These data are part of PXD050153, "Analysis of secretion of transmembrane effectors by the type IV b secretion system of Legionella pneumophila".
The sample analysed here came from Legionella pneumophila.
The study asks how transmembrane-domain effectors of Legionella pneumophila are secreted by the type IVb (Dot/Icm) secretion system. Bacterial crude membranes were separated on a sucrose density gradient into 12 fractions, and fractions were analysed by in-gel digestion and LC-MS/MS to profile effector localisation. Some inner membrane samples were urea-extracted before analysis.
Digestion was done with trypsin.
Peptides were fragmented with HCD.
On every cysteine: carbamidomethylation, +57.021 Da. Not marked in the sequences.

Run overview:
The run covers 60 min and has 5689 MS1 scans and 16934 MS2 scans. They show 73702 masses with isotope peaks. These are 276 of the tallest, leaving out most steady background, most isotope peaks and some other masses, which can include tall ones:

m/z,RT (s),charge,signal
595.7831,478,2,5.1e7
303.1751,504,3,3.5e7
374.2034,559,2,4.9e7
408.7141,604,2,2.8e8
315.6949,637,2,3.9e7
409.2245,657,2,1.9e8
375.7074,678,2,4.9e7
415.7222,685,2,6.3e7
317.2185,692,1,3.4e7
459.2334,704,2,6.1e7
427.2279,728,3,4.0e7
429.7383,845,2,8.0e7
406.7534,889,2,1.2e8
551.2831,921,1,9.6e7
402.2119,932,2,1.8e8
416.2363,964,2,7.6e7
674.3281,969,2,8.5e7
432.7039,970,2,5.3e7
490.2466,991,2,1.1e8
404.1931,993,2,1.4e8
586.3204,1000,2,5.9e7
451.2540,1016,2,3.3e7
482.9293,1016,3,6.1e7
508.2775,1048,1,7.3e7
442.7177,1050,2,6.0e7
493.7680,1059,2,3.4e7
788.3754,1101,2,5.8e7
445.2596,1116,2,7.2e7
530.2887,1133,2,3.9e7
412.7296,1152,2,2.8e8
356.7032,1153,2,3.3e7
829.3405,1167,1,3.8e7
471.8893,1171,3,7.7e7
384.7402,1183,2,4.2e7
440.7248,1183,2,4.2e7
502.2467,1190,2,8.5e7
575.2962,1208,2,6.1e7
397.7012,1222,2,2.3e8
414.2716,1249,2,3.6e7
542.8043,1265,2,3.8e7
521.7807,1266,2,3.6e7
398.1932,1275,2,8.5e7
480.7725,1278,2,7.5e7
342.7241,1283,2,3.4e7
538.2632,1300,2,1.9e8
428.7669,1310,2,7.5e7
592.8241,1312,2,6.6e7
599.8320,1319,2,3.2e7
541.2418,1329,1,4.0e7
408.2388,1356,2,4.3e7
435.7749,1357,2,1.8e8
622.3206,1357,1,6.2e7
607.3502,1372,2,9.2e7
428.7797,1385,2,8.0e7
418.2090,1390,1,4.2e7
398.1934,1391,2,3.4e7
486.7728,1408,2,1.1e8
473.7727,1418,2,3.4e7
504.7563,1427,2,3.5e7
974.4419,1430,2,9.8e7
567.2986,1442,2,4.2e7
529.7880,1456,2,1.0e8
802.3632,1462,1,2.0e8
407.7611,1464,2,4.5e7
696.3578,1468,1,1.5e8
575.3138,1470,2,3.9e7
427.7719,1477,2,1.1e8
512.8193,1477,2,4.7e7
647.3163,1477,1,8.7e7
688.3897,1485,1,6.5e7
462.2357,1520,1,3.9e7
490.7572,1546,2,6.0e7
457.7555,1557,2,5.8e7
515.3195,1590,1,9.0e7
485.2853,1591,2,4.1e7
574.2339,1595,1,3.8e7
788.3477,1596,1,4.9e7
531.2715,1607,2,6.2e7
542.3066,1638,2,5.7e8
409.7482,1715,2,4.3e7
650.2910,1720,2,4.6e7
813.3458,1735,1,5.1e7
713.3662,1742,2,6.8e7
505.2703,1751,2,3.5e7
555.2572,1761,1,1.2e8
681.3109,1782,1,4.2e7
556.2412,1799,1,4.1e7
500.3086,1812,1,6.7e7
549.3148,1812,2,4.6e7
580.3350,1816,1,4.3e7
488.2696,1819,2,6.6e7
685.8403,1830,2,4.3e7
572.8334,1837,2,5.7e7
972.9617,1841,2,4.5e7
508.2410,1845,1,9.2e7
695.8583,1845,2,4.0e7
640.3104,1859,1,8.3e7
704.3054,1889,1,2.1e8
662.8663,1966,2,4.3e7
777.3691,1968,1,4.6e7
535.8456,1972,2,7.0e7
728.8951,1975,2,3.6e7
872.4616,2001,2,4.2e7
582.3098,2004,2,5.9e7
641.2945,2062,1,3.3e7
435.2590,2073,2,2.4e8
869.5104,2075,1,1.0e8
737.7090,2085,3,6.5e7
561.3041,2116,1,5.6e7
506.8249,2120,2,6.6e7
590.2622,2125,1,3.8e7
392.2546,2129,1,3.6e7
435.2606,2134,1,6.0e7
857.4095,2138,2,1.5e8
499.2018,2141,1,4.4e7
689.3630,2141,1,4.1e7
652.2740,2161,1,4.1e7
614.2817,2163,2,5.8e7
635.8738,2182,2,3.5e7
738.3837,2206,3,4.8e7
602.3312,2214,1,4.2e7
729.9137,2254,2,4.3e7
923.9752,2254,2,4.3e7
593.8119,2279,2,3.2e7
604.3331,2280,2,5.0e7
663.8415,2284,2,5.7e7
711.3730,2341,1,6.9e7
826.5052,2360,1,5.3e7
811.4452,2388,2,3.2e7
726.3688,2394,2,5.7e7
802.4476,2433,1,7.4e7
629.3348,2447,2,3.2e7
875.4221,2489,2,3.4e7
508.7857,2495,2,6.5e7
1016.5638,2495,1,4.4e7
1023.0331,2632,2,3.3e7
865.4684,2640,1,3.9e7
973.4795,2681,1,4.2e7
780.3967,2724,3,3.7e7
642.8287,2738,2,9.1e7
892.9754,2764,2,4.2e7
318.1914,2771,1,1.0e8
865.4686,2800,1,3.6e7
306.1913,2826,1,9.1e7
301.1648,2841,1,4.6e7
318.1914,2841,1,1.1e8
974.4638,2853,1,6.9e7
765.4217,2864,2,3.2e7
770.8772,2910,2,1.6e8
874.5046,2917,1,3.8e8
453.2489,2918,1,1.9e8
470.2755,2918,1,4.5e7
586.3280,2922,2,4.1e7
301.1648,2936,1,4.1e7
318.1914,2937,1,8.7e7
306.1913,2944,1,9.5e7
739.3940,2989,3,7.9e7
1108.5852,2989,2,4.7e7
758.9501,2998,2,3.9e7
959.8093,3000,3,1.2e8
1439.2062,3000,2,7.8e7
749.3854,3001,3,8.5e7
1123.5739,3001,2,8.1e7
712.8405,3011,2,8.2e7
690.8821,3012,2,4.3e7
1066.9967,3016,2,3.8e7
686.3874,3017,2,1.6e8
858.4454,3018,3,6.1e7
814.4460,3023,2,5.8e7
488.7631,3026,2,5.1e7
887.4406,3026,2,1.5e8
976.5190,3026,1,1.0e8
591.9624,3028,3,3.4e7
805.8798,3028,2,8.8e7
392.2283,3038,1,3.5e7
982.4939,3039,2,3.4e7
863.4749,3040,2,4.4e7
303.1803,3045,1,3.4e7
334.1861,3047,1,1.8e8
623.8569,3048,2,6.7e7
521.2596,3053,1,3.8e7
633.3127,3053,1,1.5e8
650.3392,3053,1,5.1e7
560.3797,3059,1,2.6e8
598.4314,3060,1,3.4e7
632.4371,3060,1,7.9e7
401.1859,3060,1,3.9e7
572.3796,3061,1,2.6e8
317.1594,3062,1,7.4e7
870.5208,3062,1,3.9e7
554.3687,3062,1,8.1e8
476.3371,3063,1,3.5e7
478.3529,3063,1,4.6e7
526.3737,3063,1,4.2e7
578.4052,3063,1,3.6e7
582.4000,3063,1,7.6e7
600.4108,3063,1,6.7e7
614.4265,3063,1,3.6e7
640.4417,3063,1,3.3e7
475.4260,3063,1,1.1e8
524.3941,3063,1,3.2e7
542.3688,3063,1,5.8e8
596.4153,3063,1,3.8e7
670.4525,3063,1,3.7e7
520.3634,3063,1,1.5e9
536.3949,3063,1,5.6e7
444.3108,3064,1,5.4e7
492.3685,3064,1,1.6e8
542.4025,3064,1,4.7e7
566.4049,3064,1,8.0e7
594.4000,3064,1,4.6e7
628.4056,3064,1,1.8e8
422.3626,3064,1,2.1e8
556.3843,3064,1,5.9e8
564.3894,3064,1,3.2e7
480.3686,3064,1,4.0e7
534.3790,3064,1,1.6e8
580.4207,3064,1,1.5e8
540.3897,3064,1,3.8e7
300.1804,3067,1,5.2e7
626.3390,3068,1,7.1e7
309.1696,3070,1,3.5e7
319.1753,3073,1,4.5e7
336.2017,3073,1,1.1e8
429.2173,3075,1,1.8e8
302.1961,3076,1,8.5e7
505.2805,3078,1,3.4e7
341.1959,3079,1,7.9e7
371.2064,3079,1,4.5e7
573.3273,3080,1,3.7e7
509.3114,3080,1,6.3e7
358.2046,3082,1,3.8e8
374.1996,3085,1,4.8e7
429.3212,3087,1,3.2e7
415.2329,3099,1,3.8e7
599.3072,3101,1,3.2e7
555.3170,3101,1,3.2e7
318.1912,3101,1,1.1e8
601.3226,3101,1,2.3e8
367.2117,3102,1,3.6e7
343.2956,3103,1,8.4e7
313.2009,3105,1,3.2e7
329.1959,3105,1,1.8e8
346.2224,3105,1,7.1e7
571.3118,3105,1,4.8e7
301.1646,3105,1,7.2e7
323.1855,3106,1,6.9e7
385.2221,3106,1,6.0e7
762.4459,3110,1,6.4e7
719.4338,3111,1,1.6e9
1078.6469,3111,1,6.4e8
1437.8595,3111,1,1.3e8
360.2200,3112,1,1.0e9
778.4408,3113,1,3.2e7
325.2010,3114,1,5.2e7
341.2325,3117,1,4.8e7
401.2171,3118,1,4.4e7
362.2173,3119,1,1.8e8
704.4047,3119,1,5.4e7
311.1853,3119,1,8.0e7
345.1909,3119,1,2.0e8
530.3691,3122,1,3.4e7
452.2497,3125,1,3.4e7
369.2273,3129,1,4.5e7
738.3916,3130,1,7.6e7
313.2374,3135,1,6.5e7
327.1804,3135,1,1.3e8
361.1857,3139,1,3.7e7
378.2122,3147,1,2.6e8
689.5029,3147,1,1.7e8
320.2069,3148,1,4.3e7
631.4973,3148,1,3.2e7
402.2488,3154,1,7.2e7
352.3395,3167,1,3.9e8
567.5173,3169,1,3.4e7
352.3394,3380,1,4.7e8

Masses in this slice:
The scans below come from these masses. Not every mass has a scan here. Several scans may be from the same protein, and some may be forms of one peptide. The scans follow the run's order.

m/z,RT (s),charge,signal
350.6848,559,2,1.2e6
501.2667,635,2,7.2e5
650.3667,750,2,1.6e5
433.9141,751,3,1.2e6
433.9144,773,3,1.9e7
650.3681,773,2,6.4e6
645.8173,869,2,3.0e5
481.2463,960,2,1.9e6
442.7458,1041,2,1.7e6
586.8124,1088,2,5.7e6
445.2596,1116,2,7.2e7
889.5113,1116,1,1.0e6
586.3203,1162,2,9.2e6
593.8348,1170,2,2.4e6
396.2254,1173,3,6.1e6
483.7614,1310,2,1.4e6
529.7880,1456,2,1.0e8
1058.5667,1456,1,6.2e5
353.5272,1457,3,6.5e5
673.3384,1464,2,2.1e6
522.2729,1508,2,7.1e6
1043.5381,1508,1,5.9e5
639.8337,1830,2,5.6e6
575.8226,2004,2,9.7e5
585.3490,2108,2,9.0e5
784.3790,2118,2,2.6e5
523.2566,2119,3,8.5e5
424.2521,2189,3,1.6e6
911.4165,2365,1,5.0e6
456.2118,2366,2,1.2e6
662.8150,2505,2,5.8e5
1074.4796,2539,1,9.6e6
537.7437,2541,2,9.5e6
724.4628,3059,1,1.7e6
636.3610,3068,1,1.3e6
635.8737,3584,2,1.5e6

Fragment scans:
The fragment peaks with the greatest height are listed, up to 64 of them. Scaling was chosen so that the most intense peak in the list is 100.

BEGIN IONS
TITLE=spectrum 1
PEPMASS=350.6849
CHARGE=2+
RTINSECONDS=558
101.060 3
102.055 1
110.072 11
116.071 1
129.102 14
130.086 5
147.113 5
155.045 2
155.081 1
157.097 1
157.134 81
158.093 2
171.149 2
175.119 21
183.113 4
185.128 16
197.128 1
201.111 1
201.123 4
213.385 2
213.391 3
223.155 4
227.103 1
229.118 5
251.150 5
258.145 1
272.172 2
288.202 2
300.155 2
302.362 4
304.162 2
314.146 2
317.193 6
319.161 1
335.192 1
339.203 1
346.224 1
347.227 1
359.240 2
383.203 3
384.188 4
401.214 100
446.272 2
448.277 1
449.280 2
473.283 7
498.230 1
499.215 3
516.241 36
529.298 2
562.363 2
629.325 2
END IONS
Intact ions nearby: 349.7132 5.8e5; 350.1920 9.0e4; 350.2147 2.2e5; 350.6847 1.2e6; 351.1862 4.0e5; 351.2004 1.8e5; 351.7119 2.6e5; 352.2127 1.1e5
Possible sequences:
- GNPIDGK, probability 0.45
Source protein: ATP synthase subunit alpha 2 (atpA2, Q5ZR99), if the peptide is right
Fragment annotation: 129.10 is y(1)-H2O, 147.11 is y(1), 130.09 is y(1)-NH3, 529.30 is y(5), 155.05 is b(2)-NH3, 319.16 is y(3)

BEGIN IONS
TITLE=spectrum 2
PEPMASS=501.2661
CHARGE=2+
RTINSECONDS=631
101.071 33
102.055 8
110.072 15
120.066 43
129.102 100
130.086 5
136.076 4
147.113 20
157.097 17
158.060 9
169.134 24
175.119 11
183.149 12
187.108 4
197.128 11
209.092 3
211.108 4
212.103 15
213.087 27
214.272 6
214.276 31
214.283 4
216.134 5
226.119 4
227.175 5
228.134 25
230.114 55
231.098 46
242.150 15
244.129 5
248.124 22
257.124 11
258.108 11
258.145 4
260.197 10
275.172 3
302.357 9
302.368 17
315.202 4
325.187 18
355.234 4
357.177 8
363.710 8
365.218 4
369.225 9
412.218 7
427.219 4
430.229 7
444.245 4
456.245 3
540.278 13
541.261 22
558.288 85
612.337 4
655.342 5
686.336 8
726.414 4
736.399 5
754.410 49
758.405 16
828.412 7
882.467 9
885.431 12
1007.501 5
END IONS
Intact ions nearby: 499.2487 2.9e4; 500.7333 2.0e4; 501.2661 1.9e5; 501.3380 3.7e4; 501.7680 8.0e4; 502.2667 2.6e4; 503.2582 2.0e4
Possible sequences:
- KSVDQPVQT, probability 0.99
Source protein: ATP synthase subunit alpha 2 (atpA2, Q5ZR99)
Fragment annotation: 558.29 is b(5), 230.11 is y(2)-H2O, 754.41 is b(7), 231.10 is y(2)-NH3, 120.07 is y(1), 101.07 is Q immonium, 228.13 is int(VQ), 169.13 is int(PV-CO), 248.12 is y(2), 541.26 is b(5)-NH3, 325.19 is int(QPV), 540.28 is b(5)-H2O, 197.13 is int(PV), 882.47 is b(8), 102.06 is y(1)-H2O, 412.22 is b(4)-H2O, 430.23 is b(4), 655.34 is b(6), 736.40 is b(7)-H2O, 216.13 is b(2), 726.41 is a(7), 315.20 is b(3), 187.11 is int(SV), 444.25 is y(4), 427.22 is y(4)-NH3, 226.12 is int(QP)

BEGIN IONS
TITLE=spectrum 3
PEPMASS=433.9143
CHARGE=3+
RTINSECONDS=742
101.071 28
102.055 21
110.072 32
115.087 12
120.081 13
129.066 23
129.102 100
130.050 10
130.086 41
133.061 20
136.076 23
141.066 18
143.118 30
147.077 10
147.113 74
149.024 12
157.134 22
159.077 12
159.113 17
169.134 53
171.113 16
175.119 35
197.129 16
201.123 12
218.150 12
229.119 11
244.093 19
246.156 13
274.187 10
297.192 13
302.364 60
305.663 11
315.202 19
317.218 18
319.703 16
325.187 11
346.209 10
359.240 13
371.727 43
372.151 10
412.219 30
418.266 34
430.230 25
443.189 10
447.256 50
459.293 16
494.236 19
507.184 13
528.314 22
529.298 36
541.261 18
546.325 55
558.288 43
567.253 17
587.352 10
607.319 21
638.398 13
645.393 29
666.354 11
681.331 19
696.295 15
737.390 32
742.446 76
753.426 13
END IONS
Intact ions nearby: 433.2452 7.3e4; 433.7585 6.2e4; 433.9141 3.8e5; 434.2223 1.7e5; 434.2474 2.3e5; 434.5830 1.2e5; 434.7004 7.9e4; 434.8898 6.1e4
Against scan 2, the neutral mass is about 298.20 Da heavier. Shared peaks include that scan's b(3), b(4) and b(5). Shifted by that mass: that scan's y(1) to 418.27 (y(4) here), y(2) to 546.33 (y(5) here), y(4) to 742.45 (y(7) here).
Possible sequences:
- KSVDQPVQTGLK, probability 0.99
Source protein: ATP synthase subunit alpha 2 (atpA2, Q5ZR99)
Fragment annotation: 129.10 is y(1)-H2O, 742.45 is y(7), 147.11 is y(1), 546.33 is y(5), 169.13 is int(PV-CO), 558.29 is b(5), 371.73 is y(7)²⁺, 130.09 is y(1)-NH3, 529.30 is y(5)-NH3, 418.27 is y(4), 143.12 is int(GL-CO), 412.22 is b(4)-H2O, 645.39 is y(6), 101.07 is Q immonium, 430.23 is b(4), 528.31 is y(5)-H2O, 244.09 is int(DQ), 315.20 is b(3), 541.26 is b(5)-NH3, 141.07 is int(TG-H2O), 317.22 is y(3), 159.11 is y(3)²⁺, 197.13 is int(PV), 171.11 is int(GL), 297.19 is b(3)-H2O, 201.12 is y(4)-NH3²⁺, 159.08 is int(TG), 325.19 is int(QPV)

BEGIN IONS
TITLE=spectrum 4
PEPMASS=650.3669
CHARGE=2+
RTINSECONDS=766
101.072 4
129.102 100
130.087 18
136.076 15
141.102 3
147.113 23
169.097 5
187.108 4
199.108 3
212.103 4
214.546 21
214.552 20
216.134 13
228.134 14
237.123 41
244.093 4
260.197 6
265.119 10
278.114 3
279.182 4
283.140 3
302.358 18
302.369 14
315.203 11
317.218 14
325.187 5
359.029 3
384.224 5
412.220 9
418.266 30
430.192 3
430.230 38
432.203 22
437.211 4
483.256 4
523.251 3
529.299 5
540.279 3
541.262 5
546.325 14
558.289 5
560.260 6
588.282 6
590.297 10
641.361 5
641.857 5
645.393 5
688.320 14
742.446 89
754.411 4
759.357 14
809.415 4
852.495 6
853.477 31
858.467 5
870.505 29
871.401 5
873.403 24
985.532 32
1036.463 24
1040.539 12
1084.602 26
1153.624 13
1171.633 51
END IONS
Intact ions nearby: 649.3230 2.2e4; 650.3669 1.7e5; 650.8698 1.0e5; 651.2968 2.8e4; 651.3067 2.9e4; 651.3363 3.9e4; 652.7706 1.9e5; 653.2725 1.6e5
Same neutral mass as scan 3, in a different charge state and at about the same time. Recurring here: scan 3's b(4), b(5), y(1), y(3), y(4), y(5), y(6) and y(7).
Possible sequences:
- KSVDQPVQTGLK, probability 0.99
Source protein: ATP synthase subunit alpha 2 (atpA2, Q5ZR99)
Fragment annotation: 129.10 is y(1)-H2O, 742.45 is y(7), 1171.63 is y(11), 430.23 is b(4), 985.53 is y(9), 853.48 is y(8)-NH3, 418.27 is y(4), 870.51 is y(8), 1084.60 is y(10), 147.11 is y(1), 130.09 is y(1)-NH3, 546.33 is y(5), 228.13 is int(VQ), 317.22 is y(3), 216.13 is b(2), 1153.62 is b(11), 1040.54 is b(10), 315.20 is b(3), 412.22 is b(4)-H2O, 260.20 is y(2), 852.50 is y(8)-H2O, 529.30 is y(5)-NH3, 169.10 is int(SV-H2O), 558.29 is b(5), 641.86 is precursor-NH3²⁺, 325.19 is int(QPV), 541.26 is b(5)-NH3, 645.39 is y(6), 641.36 is precursor-H2O²⁺, 101.07 is Q immonium, 483.26 is b(9)-H2O²⁺, 187.11 is int(SV), 244.09 is int(DQ), 754.41 is b(7), 199.11 is b(2)-NH3, 540.28 is b(5)-H2O, 430.19 is int(SVDQ)
Likely interfering peptide: TYYNAQQPCR (2+, m/z 650.79): 265.12 is b(2), 432.20 is y(3), 560.26 is y(4), 688.32 is y(5), 759.36 is y(6), 873.40 is y(7), 1036.46 is y(8)

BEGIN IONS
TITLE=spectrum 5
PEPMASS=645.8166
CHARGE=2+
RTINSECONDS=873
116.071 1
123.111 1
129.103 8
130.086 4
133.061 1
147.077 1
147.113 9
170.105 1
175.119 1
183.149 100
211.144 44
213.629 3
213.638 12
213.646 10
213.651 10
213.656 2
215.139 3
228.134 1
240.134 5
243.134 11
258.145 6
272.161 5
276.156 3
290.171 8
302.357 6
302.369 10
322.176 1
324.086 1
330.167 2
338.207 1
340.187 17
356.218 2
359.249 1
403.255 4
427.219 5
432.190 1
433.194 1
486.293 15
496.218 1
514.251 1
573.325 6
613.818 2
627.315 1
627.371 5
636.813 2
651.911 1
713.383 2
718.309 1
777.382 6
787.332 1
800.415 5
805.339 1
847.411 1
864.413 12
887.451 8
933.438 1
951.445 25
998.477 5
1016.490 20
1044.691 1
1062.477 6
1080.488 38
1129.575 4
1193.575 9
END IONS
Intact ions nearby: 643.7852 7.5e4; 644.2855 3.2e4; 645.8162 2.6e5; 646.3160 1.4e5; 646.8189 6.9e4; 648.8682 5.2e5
Possible sequences:
- PIESSGM(+15.99)SPIEK, probability 0.99
Source protein: ATP synthase subunit alpha 2 (atpA2, Q5ZR99)
Fragment annotation: 183.15 is a(2), 211.14 is b(2), 1080.49 is y(10), 951.45 is y(9), 1016.49 is y(10)-CH4SO, 340.19 is b(3), 486.29 is y(4), 864.41 is y(8), 243.13 is int(IE), 147.11 is y(1), 1193.58 is y(11), 887.45 is y(9)-CH4SO, 129.10 is y(1)-H2O, 258.15 is y(2)-H2O, 573.33 is y(5), 777.38 is y(7), 1062.48 is y(10)-H2O, 800.42 is y(8)-CH4SO, 427.22 is b(4), 1129.58 is y(11)-CH4SO, 130.09 is y(1)-NH3, 215.14 is int(IE-CO), 276.16 is y(2), 713.38 is y(7)-CH4SO, 613.82 is precursor-CH4SO²⁺, 636.81 is precursor-H2O²⁺, 330.17 is int(IES), 787.33 is b(8)-H2O, 322.18 is b(3)-H2O, 933.44 is y(9)-H2O, 514.25 is b(5), 805.34 is b(8), 718.31 is b(7)

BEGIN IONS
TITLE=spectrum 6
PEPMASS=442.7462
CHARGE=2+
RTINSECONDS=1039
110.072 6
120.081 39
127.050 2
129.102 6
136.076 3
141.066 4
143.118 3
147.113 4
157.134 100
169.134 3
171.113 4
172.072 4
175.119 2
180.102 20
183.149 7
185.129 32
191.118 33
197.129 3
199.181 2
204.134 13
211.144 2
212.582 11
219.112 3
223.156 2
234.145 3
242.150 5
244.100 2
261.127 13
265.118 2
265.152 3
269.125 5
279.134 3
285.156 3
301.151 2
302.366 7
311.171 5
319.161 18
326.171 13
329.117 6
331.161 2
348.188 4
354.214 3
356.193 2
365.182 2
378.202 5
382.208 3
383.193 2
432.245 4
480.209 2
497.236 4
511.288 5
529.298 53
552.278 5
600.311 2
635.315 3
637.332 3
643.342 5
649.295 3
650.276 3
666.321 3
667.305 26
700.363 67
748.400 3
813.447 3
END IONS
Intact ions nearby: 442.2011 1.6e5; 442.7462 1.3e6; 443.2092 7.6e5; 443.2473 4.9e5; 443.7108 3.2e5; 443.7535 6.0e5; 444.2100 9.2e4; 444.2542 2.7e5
Possible sequences:
- ALGNPIDGK, probability 0.99
Source protein: ATP synthase subunit alpha 2 (atpA2, Q5ZR99)
Fragment annotation: 157.13 is a(2), 700.36 is y(7), 529.30 is y(5), 185.13 is b(2), 319.16 is y(3), 204.13 is y(2), 326.17 is int(PID), 183.15 is int(PI-CO), 129.10 is y(1)-H2O, 269.13 is int(GNP), 643.34 is y(6), 511.29 is y(5)-H2O, 242.15 is b(3), 147.11 is y(1), 171.11 is int(LG), 172.07 is int(GN), 432.25 is y(4), 265.15 is y(5)²⁺, 813.45 is y(8), 143.12 is int(LG-CO), 285.16 is int(LGN), 382.21 is int(LGNP), 383.19 is int(PIDG), 356.19 is b(4), 211.14 is int(PI), 301.15 is y(3)-H2O

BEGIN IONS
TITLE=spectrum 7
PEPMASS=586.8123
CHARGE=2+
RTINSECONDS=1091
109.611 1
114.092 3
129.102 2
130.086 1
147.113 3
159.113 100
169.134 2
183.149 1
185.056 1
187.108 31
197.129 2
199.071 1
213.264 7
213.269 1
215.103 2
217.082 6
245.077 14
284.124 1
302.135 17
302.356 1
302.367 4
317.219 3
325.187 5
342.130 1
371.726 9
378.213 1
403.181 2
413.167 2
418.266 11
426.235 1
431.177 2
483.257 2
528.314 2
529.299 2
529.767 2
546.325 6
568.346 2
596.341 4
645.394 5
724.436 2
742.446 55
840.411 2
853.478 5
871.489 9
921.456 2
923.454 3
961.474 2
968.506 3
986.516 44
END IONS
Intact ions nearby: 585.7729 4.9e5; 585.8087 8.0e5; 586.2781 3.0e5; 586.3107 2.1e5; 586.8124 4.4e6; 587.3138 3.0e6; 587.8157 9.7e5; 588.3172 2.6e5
Against scan 4, the neutral mass is about 127.11 Da lighter. The peaks in common include that scan's y(1), y(3), y(4), y(5), y(6) and y(7). Shifted by that mass: scan 4's b(5) to 431.18 (b(4) here).
Possible sequences:
- SVDQ(+0.98)PVQTGLK, probability 0.99
Source protein: ATP synthase subunit alpha 2 (atpA2, Q5ZR99)
Fragment annotation: 159.11 is a(2), 742.45 is y(7), 986.52 is y(9), 187.11 is b(2), 302.14 is b(3), 245.08 is int(DQ(+0.98)), 418.27 is y(4), 371.73 is y(7)²⁺, 871.49 is y(8), 546.33 is y(5), 217.08 is int(DQ(+0.98)-CO), 853.48 is y(8)-H2O, 645.39 is y(6), 325.19 is int(PVQ), 596.34 is int(PVQTGL), 317.22 is y(3), 147.11 is y(1), 968.51 is y(9)-H2O, 129.10 is y(1)-H2O, 529.30 is y(5)-NH3, 169.13 is int(PV-CO), 403.18 is a(4), 431.18 is b(4), 197.13 is int(PV), 528.31 is y(5)-H2O, 483.26 is int(PVQTG), 724.44 is y(7)-H2O, 215.10 is int(VD), 413.17 is b(4)-H2O, 342.13 is int(DQ(+0.98)P), 426.24 is int(PVQT), 130.09 is y(1)-NH3, 284.12 is b(3)-H2O

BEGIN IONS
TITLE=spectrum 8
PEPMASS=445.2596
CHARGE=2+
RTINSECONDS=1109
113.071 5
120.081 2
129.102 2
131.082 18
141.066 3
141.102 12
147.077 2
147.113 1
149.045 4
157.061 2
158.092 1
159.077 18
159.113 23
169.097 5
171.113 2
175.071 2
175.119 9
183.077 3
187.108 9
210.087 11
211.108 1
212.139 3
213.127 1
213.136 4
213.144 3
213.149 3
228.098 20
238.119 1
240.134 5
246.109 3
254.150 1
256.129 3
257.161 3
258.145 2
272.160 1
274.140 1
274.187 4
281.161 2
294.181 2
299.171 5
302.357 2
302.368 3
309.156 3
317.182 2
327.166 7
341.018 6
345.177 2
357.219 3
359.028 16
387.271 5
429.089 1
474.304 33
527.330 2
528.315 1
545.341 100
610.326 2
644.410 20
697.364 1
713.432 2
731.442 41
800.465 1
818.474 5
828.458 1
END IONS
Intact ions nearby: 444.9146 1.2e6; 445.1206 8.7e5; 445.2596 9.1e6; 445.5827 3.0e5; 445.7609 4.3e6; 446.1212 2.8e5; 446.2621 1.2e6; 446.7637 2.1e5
Possible sequences:
- ASSVASIVR, probability 0.99
Source protein: ATP synthase subunit alpha 2 (atpA2, Q5ZR99)
Fragment annotation: 545.34 is y(5), 731.44 is y(7), 474.30 is y(4), 159.11 is int(SV-CO), 228.10 is b(3)-H2O, 644.41 is y(6), 159.08 is b(2), 131.08 is a(2), 175.12 is y(1), 187.11 is int(SV), 327.17 is b(4)-H2O, 387.27 is y(3), 240.13 is int(SVA-H2O), 818.47 is y(8), 169.10 is int(SV-H2O), 274.19 is y(2), 357.22 is y(7)-H2O²⁺, 257.16 is y(2)-NH3, 246.11 is b(3), 256.13 is int(SSV-H2O), 141.07 is b(2)-H2O, 527.33 is y(5)-H2O, 345.18 is b(4), 317.18 is a(4), 713.43 is y(7)-H2O, 171.11 is int(VA), 258.15 is int(SVA), 147.08 is int(SS-CO), 175.07 is int(SS), 157.06 is int(SS-H2O), 274.14 is int(SSV), 272.16 is int(ASI), 800.47 is y(8)-H2O, 254.15 is int(ASI-H2O), 528.32 is y(5)-NH3, 158.09 is y(1)-NH3

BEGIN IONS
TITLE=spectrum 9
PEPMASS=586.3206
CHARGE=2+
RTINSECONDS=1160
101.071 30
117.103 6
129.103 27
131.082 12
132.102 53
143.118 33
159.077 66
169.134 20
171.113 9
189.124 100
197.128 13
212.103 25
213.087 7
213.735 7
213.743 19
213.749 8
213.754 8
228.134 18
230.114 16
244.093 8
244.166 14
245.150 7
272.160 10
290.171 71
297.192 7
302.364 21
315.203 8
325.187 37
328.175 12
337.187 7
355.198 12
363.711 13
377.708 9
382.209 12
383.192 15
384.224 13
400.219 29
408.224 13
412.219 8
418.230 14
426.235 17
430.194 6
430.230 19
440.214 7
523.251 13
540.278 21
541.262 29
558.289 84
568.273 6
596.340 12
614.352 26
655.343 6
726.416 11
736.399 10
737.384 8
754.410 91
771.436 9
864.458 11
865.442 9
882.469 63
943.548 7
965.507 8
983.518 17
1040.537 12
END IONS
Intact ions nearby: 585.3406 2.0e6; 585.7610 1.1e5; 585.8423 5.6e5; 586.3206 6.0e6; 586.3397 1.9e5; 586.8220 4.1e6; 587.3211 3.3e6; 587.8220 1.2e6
Against scan 4, this peptide measures about 128.09 Da lighter. Shared peaks include that scan's b(3), b(4), b(5), b(7) and b(10). Moved by the same mass: that scan's y(2) to 132.10 (y(1) here), y(3) to 189.12 (y(2) here), y(4) to 290.17 (y(3) here), y(5) to 418.23 (y(4) here), y(7) to 614.35 (y(6) here).
Possible sequences:
- KSVDQPVQTGL, probability 0.99
Source protein: ATP synthase subunit alpha 2 (atpA2, Q5ZR99)
Fragment annotation: 189.12 is y(2), 754.41 is b(7), 558.29 is b(5), 290.17 is y(3), 159.08 is int(TG), 882.47 is b(8), 132.10 is y(1), 325.19 is int(QPV), 101.07 is Q immonium, 541.26 is b(5)-NH3, 400.22 is y(4)-H2O, 614.35 is y(6), 212.10 is int(QT-H2O), 540.28 is b(5)-H2O, 169.13 is int(PV-CO), 430.23 is b(4), 228.13 is int(VQ), 983.52 is b(9), 426.24 is int(PVQT), 230.11 is int(QT), 418.23 is y(4), 197.13 is int(PV), 131.08 is int(TG-CO), 328.18 is b(6)²⁺, 1040.54 is b(10), 596.34 is y(6)-H2O, 864.46 is b(8)-H2O, 726.42 is a(7), 736.40 is b(7)-H2O, 272.16 is y(3)-H2O, 865.44 is b(8)-NH3, 171.11 is y(2)-H2O, 377.71 is b(7)²⁺, 965.51 is b(9)-H2O, 315.20 is b(3), 737.38 is b(7)-NH3, 412.22 is b(4)-H2O, 244.09 is int(DQ), 297.19 is b(3)-H2O, 440.21 is int(VDQP), 655.34 is b(6), 430.19 is int(SVDQ)

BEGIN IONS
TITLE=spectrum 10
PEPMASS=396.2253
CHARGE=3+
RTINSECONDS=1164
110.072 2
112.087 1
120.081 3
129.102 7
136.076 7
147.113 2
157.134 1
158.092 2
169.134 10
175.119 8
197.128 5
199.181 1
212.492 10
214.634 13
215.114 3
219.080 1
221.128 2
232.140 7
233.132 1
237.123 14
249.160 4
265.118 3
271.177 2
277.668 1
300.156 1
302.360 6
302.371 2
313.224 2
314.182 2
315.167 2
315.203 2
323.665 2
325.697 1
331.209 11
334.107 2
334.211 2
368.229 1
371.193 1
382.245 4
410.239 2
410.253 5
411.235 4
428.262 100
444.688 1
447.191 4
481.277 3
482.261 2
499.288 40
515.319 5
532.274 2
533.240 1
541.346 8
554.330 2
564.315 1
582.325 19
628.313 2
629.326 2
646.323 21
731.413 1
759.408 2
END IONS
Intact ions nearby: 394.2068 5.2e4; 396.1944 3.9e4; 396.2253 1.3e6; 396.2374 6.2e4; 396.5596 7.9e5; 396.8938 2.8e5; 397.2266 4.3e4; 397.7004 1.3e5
Possible sequences:
- KAIDAM(+15.99)IPVGR, probability 0.99
Source protein: ATP synthase subunit alpha 2 (atpA2, Q5ZR99)
Fragment annotation: 428.26 is y(4), 499.29 is b(5), 646.32 is b(6), 582.33 is b(6)-CH4SO, 214.63 is y(4)²⁺, 331.21 is y(3), 169.13 is int(PV-CO), 175.12 is y(1), 541.35 is y(5), 232.14 is y(2), 197.13 is int(PV), 410.25 is y(4)-H2O, 411.24 is y(4)-NH3, 447.19 is int(IDAM(+15.99)), 215.11 is y(2)-NH3, 481.28 is b(5)-H2O, 271.18 is y(5)²⁺, 334.11 is int(DAM(+15.99)), 158.09 is y(1)-NH3, 410.24 is b(4)-H2O, 313.22 is b(3), 628.31 is b(6)-H2O, 323.67 is b(6)²⁺, 314.18 is y(3)-NH3, 482.26 is b(5)-NH3, 759.41 is b(7), 219.08 is int(AM(+15.99)), 731.41 is a(7), 371.19 is int(AIDA), 112.09 is R-NH3 immonium, 300.16 is int(AID)

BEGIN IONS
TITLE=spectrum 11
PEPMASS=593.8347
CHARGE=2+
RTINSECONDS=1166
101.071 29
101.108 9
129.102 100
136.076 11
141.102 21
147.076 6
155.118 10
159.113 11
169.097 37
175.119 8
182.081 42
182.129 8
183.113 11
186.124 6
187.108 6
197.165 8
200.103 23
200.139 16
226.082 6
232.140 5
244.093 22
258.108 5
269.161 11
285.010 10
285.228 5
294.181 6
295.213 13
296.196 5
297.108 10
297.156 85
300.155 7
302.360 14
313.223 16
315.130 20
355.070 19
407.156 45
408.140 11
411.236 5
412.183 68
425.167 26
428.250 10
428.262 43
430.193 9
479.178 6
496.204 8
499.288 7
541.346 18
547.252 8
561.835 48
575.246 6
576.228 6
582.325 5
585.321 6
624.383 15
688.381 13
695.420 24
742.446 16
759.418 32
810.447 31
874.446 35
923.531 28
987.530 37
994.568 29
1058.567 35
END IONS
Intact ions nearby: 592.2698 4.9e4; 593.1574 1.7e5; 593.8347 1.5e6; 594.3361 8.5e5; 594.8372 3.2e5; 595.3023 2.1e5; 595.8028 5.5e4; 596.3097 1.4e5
Same neutral mass as scan 10, at another charge and at about the same time. The peaks in common include that scan's b(3), b(5), y(1), y(2), y(4) and y(5).
Possible sequences:
- KAIDAM(+15.99)IPVGR, probability 0.99
Source protein: ATP synthase subunit alpha 2 (atpA2, Q5ZR99)
Fragment annotation: 561.84 is precursor-CH4SO²⁺, 428.26 is y(4), 987.53 is y(9), 874.45 is y(8), 1058.57 is y(10), 810.45 is y(8)-CH4SO, 994.57 is y(10)-CH4SO, 923.53 is y(9)-CH4SO, 695.42 is y(7)-CH4SO, 541.35 is y(5), 313.22 is b(3), 200.14 is b(2), 624.38 is y(6)-CH4SO, 295.21 is b(3)-H2O, 688.38 is y(6), 183.11 is b(2)-NH3, 428.25 is b(4), 101.11 is a(1), 182.13 is b(2)-H2O, 175.12 is y(1), 499.29 is b(5), 300.16 is int(AID), 585.32 is precursor-NH3²⁺, 411.24 is y(4)-NH3, 232.14 is y(2), 285.23 is a(3), 296.20 is b(3)-NH3, 582.33 is b(6)-CH4SO

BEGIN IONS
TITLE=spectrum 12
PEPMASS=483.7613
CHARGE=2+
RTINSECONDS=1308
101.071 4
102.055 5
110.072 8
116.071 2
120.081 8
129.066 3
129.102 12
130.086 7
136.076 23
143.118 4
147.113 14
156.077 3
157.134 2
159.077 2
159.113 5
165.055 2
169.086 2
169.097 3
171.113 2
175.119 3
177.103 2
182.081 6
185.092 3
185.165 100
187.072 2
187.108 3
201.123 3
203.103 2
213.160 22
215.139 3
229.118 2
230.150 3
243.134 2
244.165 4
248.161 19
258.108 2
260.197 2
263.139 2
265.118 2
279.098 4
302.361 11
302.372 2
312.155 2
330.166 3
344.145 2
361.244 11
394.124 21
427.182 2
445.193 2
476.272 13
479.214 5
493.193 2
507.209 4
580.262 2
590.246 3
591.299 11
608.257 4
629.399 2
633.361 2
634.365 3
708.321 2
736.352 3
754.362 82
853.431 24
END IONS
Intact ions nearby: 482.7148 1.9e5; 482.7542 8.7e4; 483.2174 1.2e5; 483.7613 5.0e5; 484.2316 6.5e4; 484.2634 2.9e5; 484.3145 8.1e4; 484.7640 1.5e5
Possible sequences:
- IVYDDLTK, probability 0.99
Source protein: ATP synthase subunit alpha 2 (atpA2, Q5ZR99)
Fragment annotation: 185.17 is a(2), 754.36 is y(6), 853.43 is y(7), 136.08 is Y immonium, 213.16 is b(2), 394.12 is int(YDD), 248.16 is y(2), 147.11 is y(1), 476.27 is y(4), 129.10 is y(1)-H2O, 361.24 is y(3), 591.30 is y(5), 130.09 is y(1)-NH3, 507.21 is int(YDDL), 279.10 is int(YD), 215.14 is int(LT), 736.35 is y(6)-H2O, 201.12 is int(DL-CO), 230.15 is y(2)-H2O, 330.17 is int(DLT), 229.12 is int(DL), 493.19 is int(VYDD), 263.14 is int(VY), 344.15 is int(DDL), 312.16 is int(DLT-H2O), 445.19 is int(DDLT)

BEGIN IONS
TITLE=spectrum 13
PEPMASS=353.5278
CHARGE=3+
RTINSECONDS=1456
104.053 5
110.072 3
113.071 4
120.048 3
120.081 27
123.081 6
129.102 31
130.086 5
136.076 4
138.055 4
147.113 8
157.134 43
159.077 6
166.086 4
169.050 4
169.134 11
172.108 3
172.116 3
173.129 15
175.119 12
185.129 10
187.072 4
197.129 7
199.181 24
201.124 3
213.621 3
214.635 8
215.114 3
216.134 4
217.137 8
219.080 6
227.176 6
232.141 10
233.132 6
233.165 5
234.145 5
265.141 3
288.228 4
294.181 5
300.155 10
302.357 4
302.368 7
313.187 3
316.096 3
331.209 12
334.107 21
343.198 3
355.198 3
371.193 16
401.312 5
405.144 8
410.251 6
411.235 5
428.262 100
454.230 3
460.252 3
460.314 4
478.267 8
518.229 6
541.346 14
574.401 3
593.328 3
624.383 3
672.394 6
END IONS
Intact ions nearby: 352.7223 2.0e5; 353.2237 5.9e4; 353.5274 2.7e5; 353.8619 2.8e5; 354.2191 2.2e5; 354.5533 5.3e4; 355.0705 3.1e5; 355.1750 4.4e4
Against scan 10, the neutral mass is about 128.09 Da lighter. Recurring here: scan 10's y(1), y(2), y(3), y(4), y(4)²⁺ and y(5). Moved by the same mass: that scan's b(3) to 185.13 (b(2) here), b(5) to 371.19 (b(4) here), b(6) to 518.23 (b(5) here).
Possible sequences:
- AIDAM(+15.99)IPVGR, probability 0.99
Source protein: ATP synthase subunit alpha 2 (atpA2, Q5ZR99)
Fragment annotation: 428.26 is y(4), 157.13 is a(2), 334.11 is int(DAM(+15.99)), 371.19 is b(4), 541.35 is y(5), 175.12 is y(1), 331.21 is y(3), 169.13 is int(PV-CO), 185.13 is b(2), 232.14 is y(2), 300.16 is b(3), 214.64 is y(4)²⁺, 197.13 is int(PV), 219.08 is int(AM(+15.99)), 410.25 is y(4)-H2O, 518.23 is b(5), 159.08 is int(DA-CO), 104.05 is M immonium, 411.24 is y(4)-NH3, 187.07 is int(DA), 343.20 is a(4), 624.38 is y(6)-CH4SO, 454.23 is b(5)-CH4SO, 215.11 is y(2)-NH3

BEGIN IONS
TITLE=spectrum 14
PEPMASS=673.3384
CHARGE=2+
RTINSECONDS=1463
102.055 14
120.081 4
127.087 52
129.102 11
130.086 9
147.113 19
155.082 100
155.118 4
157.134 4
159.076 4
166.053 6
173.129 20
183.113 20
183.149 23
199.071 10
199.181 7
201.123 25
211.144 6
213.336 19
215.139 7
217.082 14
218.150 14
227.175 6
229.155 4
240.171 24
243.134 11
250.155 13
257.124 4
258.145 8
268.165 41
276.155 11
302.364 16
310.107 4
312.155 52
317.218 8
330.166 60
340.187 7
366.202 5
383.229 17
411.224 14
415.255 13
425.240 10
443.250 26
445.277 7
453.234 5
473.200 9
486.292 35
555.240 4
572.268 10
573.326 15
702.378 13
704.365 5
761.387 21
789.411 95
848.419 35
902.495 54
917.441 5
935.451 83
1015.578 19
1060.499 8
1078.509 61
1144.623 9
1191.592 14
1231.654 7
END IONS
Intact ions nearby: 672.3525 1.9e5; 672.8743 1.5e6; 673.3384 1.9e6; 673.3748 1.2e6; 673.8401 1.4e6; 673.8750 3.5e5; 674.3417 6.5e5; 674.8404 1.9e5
Against scan 5, the neutral mass is about 55.04 Da heavier. The peaks in common include that scan's y(1), y(2), y(4) and y(5).
Possible sequences:
- GPIE(+14.02)SSGMSPIEK, probability 0.90
Source protein: ATP synthase subunit alpha 2 (atpA2, Q5ZR99)
Fragment annotation: 155.08 is b(2), 935.45 is y(9), 1078.51 is y(10), 127.09 is a(2), 268.17 is b(3), 486.29 is y(4), 848.42 is y(8), 240.17 is a(3), 183.15 is int(PI-CO), 761.39 is y(7), 147.11 is y(1), 383.23 is a(4), 573.33 is y(5), 1191.59 is y(11), 411.22 is b(4), 102.06 is E immonium, 250.16 is b(3)-H2O, 276.16 is y(2), 129.10 is y(1)-H2O, 243.13 is int(IE), 130.09 is y(1)-NH3, 258.15 is y(2)-H2O, 1060.50 is y(10)-H2O, 215.14 is int(IE-CO), 340.19 is int(PIE), 211.14 is int(PI), 917.44 is y(9)-H2O, 704.37 is y(6)

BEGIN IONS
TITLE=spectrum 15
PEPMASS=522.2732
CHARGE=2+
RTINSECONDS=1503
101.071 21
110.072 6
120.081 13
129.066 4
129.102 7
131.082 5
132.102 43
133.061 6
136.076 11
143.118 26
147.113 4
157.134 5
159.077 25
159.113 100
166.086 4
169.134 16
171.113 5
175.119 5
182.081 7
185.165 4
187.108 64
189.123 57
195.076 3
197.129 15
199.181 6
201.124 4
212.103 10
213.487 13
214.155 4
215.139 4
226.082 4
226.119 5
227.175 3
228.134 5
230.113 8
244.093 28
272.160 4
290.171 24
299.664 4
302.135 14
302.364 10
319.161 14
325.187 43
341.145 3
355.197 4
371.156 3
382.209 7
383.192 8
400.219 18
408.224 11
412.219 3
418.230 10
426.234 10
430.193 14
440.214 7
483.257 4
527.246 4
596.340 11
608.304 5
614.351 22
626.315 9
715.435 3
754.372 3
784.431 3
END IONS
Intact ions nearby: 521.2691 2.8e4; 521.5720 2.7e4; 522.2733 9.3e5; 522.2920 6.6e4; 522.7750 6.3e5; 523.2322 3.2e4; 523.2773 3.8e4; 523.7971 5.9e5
Compared with scan 9, the neutral mass is about 128.09 Da lighter. The peaks in common include scan 9's y(1), y(2), y(3), y(4) and y(6). Shifted by that mass: that scan's b(3) to 187.11 (b(2) here), b(4) to 302.14 (b(3) here), b(5) to 430.19 (b(4) here), b(6) to 527.25 (b(5) here), b(7) to 626.32 (b(6) here).
Possible sequences:
- SVDQPVQTGL, probability 0.99
Source protein: ATP synthase subunit alpha 2 (atpA2, Q5ZR99)
Fragment annotation: 159.11 is a(2), 187.11 is b(2), 189.12 is y(2), 132.10 is y(1), 325.19 is int(QPV), 244.09 is int(DQ), 159.08 is int(TG), 290.17 is y(3), 614.35 is y(6), 101.07 is Q immonium, 400.22 is y(4)-H2O, 169.13 is int(PV-CO), 197.13 is int(PV), 302.14 is b(3), 430.19 is b(4), 596.34 is y(6)-H2O, 418.23 is y(4), 426.23 is int(PVQT), 212.10 is int(QT-H2O), 626.32 is b(6), 230.11 is int(QT), 440.21 is int(VDQP), 228.13 is int(VQ), 131.08 is int(TG-CO), 226.12 is int(QP), 171.11 is y(2)-H2O, 608.30 is b(6)-H2O, 272.16 is y(3)-H2O, 483.26 is int(PVQTG), 527.25 is b(5), 341.15 is int(DQP), 754.37 is b(7)

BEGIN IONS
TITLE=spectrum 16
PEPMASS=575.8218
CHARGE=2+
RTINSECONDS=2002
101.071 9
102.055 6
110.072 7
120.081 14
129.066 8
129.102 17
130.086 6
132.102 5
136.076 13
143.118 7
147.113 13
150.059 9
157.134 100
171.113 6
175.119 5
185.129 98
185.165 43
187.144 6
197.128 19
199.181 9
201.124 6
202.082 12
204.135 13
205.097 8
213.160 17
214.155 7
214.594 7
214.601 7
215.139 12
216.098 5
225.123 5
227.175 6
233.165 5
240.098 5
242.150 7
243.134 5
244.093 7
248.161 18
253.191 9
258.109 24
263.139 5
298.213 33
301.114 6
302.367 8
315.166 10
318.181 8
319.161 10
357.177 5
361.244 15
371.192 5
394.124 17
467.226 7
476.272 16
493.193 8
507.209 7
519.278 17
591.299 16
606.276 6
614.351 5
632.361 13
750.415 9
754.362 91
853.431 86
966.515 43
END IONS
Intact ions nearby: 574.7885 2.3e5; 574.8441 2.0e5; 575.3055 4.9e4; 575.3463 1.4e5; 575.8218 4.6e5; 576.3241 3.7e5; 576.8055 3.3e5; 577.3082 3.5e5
Compared with scan 12, this peptide measures about 184.12 Da heavier. The peaks in common include that scan's y(1), y(2), y(3), y(4), y(5), y(6) and y(7).
Possible sequences:
- ALIVYDDLTK, probability 0.99
Source protein: ATP synthase subunit alpha 2 (atpA2, Q5ZR99)
Fragment annotation: 157.13 is a(2), 185.13 is b(2), 754.36 is y(6), 853.43 is y(7), 185.17 is int(IV-CO), 966.52 is y(8), 298.21 is b(3), 197.13 is int(LT-H2O), 248.16 is y(2), 213.16 is int(IV), 129.10 is y(1)-H2O, 394.12 is int(YDD), 591.30 is y(5), 476.27 is y(4), 361.24 is y(3), 136.08 is Y immonium, 147.11 is y(1), 215.14 is int(LT), 199.18 is int(LI-CO), 493.19 is int(VYDD), 507.21 is int(YDDL), 187.14 is int(LT-CO), 130.09 is y(1)-NH3, 227.18 is int(LI), 263.14 is int(VY)

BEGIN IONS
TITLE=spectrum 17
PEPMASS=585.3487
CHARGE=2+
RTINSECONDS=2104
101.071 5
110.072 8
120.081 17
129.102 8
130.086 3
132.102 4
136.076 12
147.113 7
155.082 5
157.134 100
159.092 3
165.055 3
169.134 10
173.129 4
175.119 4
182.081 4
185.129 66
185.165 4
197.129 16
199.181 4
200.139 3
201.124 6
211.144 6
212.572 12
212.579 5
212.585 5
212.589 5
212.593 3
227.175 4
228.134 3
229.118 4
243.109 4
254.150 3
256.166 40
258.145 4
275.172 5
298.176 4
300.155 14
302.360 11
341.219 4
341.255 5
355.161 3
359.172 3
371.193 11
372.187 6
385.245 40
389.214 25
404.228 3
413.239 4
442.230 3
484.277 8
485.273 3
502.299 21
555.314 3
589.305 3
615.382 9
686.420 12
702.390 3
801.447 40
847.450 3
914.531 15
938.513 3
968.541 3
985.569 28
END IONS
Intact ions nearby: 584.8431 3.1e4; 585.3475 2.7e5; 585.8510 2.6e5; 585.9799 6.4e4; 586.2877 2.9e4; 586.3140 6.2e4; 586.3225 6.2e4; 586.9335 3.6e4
Possible sequences:
- AIAIDAIINQK, probability 0.99
Source protein: ATP synthase subunit alpha 2 (atpA2, Q5ZR99)
Fragment annotation: 157.13 is a(2), 185.13 is b(2), 256.17 is b(3), 801.45 is y(7), 985.57 is y(9), 389.21 is y(3), 502.30 is y(4), 914.53 is y(8), 300.16 is int(AID), 686.42 is y(6), 371.19 is int(AIDA), 615.38 is y(5), 129.10 is y(1)-H2O, 484.28 is b(5), 147.11 is y(1), 372.19 is y(3)-NH3, 201.12 is int(ID-CO), 275.17 is y(2), 101.07 is Q immonium, 243.11 is int(NQ), 229.12 is int(ID), 199.18 is int(II-CO), 341.22 is int(IIN), 413.24 is int(IAID), 227.18 is int(II), 258.15 is y(2)-NH3, 555.31 is b(6), 228.13 is int(IN), 130.09 is y(1)-NH3, 968.54 is y(9)-NH3, 200.14 is int(IN-CO), 485.27 is y(4)-NH3

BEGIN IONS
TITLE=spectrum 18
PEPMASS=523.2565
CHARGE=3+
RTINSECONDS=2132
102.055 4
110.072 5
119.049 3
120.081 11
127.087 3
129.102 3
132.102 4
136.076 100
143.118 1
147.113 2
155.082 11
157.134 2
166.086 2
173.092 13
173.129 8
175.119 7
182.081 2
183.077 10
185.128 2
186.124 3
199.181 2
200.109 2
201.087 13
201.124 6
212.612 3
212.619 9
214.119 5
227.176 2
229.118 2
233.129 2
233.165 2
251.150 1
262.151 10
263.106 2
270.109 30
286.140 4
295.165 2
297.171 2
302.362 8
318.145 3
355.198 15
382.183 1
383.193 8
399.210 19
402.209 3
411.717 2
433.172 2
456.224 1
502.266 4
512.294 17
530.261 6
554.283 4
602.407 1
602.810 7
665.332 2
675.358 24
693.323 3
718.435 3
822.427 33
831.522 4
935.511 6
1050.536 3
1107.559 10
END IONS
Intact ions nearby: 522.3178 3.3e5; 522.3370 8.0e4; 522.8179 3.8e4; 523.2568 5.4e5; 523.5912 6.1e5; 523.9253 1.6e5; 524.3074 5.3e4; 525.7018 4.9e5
Possible sequences:
- EAYPGDIFYLHSR, probability 0.99
Source protein: ATP synthase subunit alpha 2 (atpA2, Q5ZR99)
Fragment annotation: 136.08 is Y immonium, 822.43 is y(6), 270.11 is int(PGD), 675.36 is y(5), 399.21 is y(3), 512.29 is y(4), 201.09 is b(2), 173.09 is a(2), 155.08 is int(PG), 120.08 is F immonium, 1107.56 is y(9), 262.15 is y(2), 183.08 is b(2)-H2O, 383.19 is int(PGDI), 175.12 is y(1), 602.81 is y(10)²⁺, 530.26 is int(PGDIF), 935.51 is y(7), 201.12 is int(DI-CO), 110.07 is H immonium, 102.06 is a(1), 554.28 is y(9)²⁺, 286.14 is int(GDI), 402.21 is y(10)³⁺, 1050.54 is y(8), 318.15 is int(YPG), 693.32 is int(PGDIFY), 127.09 is int(PG-CO), 200.11 is y(3)²⁺, 411.72 is y(6)²⁺, 229.12 is int(DI), 433.17 is int(YPGD), 382.18 is y(3)-NH3, 251.15 is int(LH)

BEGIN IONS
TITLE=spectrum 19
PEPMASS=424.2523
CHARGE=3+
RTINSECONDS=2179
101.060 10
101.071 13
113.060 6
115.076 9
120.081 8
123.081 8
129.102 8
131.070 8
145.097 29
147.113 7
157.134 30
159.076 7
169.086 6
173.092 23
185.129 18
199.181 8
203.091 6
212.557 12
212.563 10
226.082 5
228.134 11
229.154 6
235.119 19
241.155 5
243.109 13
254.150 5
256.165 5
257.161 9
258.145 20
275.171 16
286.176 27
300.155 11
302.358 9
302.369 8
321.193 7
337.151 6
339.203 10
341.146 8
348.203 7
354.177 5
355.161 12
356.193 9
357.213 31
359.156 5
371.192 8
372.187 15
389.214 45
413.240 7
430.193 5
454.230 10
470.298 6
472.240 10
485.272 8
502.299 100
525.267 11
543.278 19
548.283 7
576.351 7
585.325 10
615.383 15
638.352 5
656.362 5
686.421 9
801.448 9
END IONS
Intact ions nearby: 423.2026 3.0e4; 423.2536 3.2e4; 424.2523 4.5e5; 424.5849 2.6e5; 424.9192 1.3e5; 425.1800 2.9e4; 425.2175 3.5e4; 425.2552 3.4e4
Compared with scan 17, the neutral mass is about 101.05 Da heavier. Recurring here: scan 17's y(1), y(2), y(3), y(4), y(5), y(6) and y(7). Shifted by that mass: scan 17's b(2) to 286.18 (b(3) here), b(3) to 357.21 (b(4) here), b(5) to 585.33 (b(6) here), b(6) to 656.36 (b(7) here).
Possible sequences:
- TAIAIDAIINQK, probability 0.99
Source protein: ATP synthase subunit alpha 2 (atpA2, Q5ZR99)
Fragment annotation: 502.30 is y(4), 389.21 is y(3), 357.21 is b(4), 157.13 is int(AI-CO), 145.10 is a(2), 286.18 is b(3), 173.09 is b(2), 258.15 is y(2)-NH3, 185.13 is int(AI), 275.17 is y(2), 615.38 is y(5), 372.19 is y(3)-NH3, 101.07 is Q immonium, 243.11 is int(NQ), 300.16 is int(AID), 228.13 is int(IN), 339.20 is b(4)-H2O, 585.33 is b(6), 257.16 is y(2)-H2O, 356.19 is int(INQ), 801.45 is y(7), 686.42 is y(6), 485.27 is y(4)-NH3, 129.10 is y(1)-H2O, 371.19 is int(AIDA), 413.24 is int(IAID), 147.11 is y(1), 470.30 is b(5), 638.35 is b(7)-H2O, 656.36 is b(7), 256.17 is int(AIA)

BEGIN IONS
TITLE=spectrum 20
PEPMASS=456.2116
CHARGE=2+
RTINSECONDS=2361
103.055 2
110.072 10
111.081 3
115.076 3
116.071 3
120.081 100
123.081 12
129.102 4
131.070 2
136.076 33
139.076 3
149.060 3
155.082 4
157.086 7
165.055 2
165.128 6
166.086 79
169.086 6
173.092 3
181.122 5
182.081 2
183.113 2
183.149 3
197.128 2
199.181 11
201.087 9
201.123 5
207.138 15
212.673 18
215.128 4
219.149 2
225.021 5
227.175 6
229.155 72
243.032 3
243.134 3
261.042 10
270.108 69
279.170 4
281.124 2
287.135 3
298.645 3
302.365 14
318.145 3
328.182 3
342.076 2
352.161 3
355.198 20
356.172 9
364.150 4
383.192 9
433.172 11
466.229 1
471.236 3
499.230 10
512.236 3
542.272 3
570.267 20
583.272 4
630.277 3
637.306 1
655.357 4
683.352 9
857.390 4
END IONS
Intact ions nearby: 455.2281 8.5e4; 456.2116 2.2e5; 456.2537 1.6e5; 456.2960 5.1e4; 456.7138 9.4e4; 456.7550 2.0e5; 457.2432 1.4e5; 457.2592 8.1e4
Against scan 18, this peptide measures about 656.34 Da lighter. Recurring here: that scan's b(2). Moved by the same mass: that scan's y(6) to 166.09 (y(1) here), y(7) to 279.17 (y(2) here).
Possible sequences:
- EAYPGDIF, probability 0.85
Source protein: ATP synthase subunit alpha 2 (atpA2, Q5ZR99)
Fragment annotation: 120.08 is F immonium, 166.09 is y(1), 270.11 is int(PGD), 136.08 is Y immonium, 433.17 is int(YPGD), 201.09 is b(2), 383.19 is int(PGDI), 364.15 is b(3), 279.17 is y(2), 318.15 is int(YPG), 173.09 is a(2)

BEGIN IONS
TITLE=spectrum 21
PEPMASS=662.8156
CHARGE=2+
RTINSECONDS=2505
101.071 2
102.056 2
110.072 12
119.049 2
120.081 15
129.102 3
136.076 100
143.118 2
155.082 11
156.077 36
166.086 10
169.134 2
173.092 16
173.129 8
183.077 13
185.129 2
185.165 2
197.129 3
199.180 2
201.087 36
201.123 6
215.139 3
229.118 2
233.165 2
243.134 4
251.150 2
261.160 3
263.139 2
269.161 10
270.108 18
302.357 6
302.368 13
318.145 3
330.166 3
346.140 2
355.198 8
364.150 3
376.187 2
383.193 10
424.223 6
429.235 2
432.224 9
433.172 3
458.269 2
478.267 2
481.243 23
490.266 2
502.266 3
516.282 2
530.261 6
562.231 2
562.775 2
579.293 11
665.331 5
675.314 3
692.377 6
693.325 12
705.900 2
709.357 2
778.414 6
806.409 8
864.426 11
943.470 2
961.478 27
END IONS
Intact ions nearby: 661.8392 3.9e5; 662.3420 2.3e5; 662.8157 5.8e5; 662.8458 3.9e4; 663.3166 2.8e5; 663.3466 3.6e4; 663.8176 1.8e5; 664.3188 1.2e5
Relative to scan 18, this peptide measures about 243.13 Da lighter. Recurring here: that scan's b(2). Shifted by that mass: scan 18's y(3) to 156.08 (y(1) here), y(4) to 269.16 (y(2) here), y(5) to 432.22 (y(3) here), y(6) to 579.29 (y(4) here), y(7) to 692.38 (y(5) here).
Possible sequences:
- EAYPGDIFYLH, probability 0.99
Source protein: ATP synthase subunit alpha 2 (atpA2, Q5ZR99)
Fragment annotation: 136.08 is Y immonium, 201.09 is b(2), 156.08 is y(1), 961.48 is y(8), 481.24 is y(8)²⁺, 270.11 is int(PGD), 173.09 is a(2), 120.08 is F immonium, 183.08 is b(2)-H2O, 110.07 is H immonium, 693.33 is int(PGDIFY), 864.43 is y(7), 155.08 is int(PG), 579.29 is y(4), 269.16 is y(2), 383.19 is int(PGDI), 432.22 is y(3), 201.12 is int(DI-CO), 692.38 is y(5), 530.26 is int(PGDIF), 424.22 is int(IFY), 318.15 is int(YPG), 364.15 is b(3), 261.16 is int(IF), 433.17 is int(YPGD), 229.12 is int(DI), 562.78 is y(9)²⁺, 251.15 is y(2)-H2O, 102.06 is a(1), 346.14 is b(3)-H2O, 376.19 is int(DIF), 233.17 is int(IF-CO), 943.47 is y(8)-H2O

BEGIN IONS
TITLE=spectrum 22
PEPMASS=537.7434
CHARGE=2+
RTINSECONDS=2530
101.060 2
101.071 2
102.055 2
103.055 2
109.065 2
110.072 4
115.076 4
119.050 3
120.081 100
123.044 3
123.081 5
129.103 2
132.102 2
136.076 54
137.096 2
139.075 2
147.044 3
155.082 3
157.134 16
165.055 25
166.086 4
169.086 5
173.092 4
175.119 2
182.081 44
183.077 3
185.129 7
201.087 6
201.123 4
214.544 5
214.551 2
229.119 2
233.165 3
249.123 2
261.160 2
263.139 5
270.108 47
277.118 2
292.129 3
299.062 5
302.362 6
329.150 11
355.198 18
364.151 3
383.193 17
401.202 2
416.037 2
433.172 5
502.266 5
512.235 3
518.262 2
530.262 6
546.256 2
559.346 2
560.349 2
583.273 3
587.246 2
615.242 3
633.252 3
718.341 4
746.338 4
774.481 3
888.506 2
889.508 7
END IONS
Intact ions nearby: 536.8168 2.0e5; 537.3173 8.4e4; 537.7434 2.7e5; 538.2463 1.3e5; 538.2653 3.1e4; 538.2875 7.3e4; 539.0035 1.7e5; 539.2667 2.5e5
Relative to scan 20, the neutral mass is about 163.06 Da heavier. Recurring here: scan 20's b(2) and b(3). Shifted by that mass: that scan's y(1) to 329.15 (y(2) here).
Possible sequences:
- EAYPGDIFY, probability 0.98
Source protein: ATP synthase subunit alpha 2 (atpA2, Q5ZR99)
Fragment annotation: 120.08 is F immonium, 136.08 is Y immonium, 270.11 is int(PGD), 182.08 is y(1), 383.19 is int(PGDI), 329.15 is y(2), 201.09 is b(2), 530.26 is int(PGDIF), 433.17 is int(YPGD), 746.34 is b(7), 718.34 is a(7), 201.12 is int(DI-CO), 173.09 is a(2), 364.15 is b(3), 633.25 is b(6), 183.08 is b(2)-H2O, 155.08 is int(PG), 233.17 is int(IF-CO), 615.24 is b(6)-H2O, 229.12 is int(DI), 102.06 is a(1), 261.16 is int(IF)

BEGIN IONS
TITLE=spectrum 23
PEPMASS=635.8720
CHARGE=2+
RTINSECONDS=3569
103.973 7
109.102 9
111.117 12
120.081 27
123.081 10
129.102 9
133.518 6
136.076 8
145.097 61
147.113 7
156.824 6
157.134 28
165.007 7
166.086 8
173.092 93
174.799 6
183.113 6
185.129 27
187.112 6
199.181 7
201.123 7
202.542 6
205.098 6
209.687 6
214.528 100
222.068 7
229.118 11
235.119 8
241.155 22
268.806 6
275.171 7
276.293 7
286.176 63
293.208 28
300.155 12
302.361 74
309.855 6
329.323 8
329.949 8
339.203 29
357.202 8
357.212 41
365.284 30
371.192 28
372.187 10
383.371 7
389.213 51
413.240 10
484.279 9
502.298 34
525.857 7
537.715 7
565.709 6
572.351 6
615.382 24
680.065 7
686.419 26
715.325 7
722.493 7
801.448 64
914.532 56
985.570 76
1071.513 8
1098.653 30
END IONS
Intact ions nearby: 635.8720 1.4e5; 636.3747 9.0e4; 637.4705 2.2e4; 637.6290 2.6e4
The same neutral mass as scan 19, at another charge, but 23 min later. Recurring here: scan 19's b(4), y(1), y(2), y(3), y(4), y(5), y(6) and y(7).
Possible sequences:
- TAIAIDAIINQK, probability 0.99
Source protein: ATP synthase subunit alpha 2 (atpA2, Q5ZR99)
Fragment annotation: 173.09 is b(2), 985.57 is y(9), 801.45 is y(7), 286.18 is b(3), 145.10 is a(2), 914.53 is y(8), 389.21 is y(3), 357.21 is b(4), 502.30 is y(4), 1098.65 is y(10), 339.20 is b(4)-H2O, 157.13 is int(AI-CO), 371.19 is int(AIDA), 185.13 is int(AI), 686.42 is y(6), 615.38 is y(5), 300.16 is int(AID), 229.12 is int(ID), 372.19 is y(3)-NH3, 413.24 is int(IAID), 484.28 is y(9)-H2O²⁺, 129.10 is y(1)-H2O, 147.11 is y(1), 201.12 is int(ID-CO), 275.17 is y(2)

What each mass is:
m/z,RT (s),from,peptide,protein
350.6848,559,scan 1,GNPIDGK (only a guess),"atpA2, if the peptide is right"
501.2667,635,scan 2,KSVDQPVQT,atpA2
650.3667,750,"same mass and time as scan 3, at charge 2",KSVDQPVQTGLK,atpA2
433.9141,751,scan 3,KSVDQPVQTGLK,atpA2
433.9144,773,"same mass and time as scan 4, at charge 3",KSVDQPVQTGLK,atpA2
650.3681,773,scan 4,KSVDQPVQTGLK,atpA2
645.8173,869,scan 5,PIESSGM(+15.99)SPIEK,atpA2
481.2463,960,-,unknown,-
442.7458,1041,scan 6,ALGNPIDGK,atpA2
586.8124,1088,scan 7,SVDQ(+0.98)PVQTGLK,atpA2
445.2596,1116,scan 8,ASSVASIVR,atpA2
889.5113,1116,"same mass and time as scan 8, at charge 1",ASSVASIVR,atpA2
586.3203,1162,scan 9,KSVDQPVQTGL,atpA2
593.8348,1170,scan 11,KAIDAM(+15.99)IPVGR,atpA2
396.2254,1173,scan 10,KAIDAM(+15.99)IPVGR,atpA2
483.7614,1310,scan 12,IVYDDLTK,atpA2
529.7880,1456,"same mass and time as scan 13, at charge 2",AIDAM(+15.99)IPVGR,atpA2
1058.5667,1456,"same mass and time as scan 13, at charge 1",AIDAM(+15.99)IPVGR,atpA2
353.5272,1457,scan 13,AIDAM(+15.99)IPVGR,atpA2
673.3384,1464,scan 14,GPIE(+14.02)SSGMSPIEK,atpA2
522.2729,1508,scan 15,SVDQPVQTGL,atpA2
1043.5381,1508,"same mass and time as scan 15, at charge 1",SVDQPVQTGL,atpA2
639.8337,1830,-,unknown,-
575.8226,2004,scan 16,ALIVYDDLTK,atpA2
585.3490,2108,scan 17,AIAIDAIINQK,atpA2
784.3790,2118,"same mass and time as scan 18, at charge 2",EAYPGDIFYLHSR,atpA2
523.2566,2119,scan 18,EAYPGDIFYLHSR,atpA2
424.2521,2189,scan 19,TAIAIDAIINQK,atpA2
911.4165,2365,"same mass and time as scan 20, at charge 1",EAYPGDIF,atpA2
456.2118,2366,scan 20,EAYPGDIF,atpA2
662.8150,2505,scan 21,EAYPGDIFYLH,atpA2
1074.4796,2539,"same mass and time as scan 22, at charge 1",EAYPGDIFY,atpA2
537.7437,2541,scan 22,EAYPGDIFY,atpA2
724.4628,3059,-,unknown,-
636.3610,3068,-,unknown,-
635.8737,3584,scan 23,TAIAIDAIINQK,atpA2

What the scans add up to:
- Scans 2, 3, 4, 5, 6, 7, 8, 9, 10, 11, 12, 13, 14, 15, 16, 17, 18, 19, 20, 21, 22 and 23: 19 peptides of ATP synthase subunit alpha 2 (atpA2, Q5ZR99). These scans cover residues 114-135, 144-165, 180-191, 206-214, 260-269 and 288-300 of its 517 residues. Scan 1 may belong here too.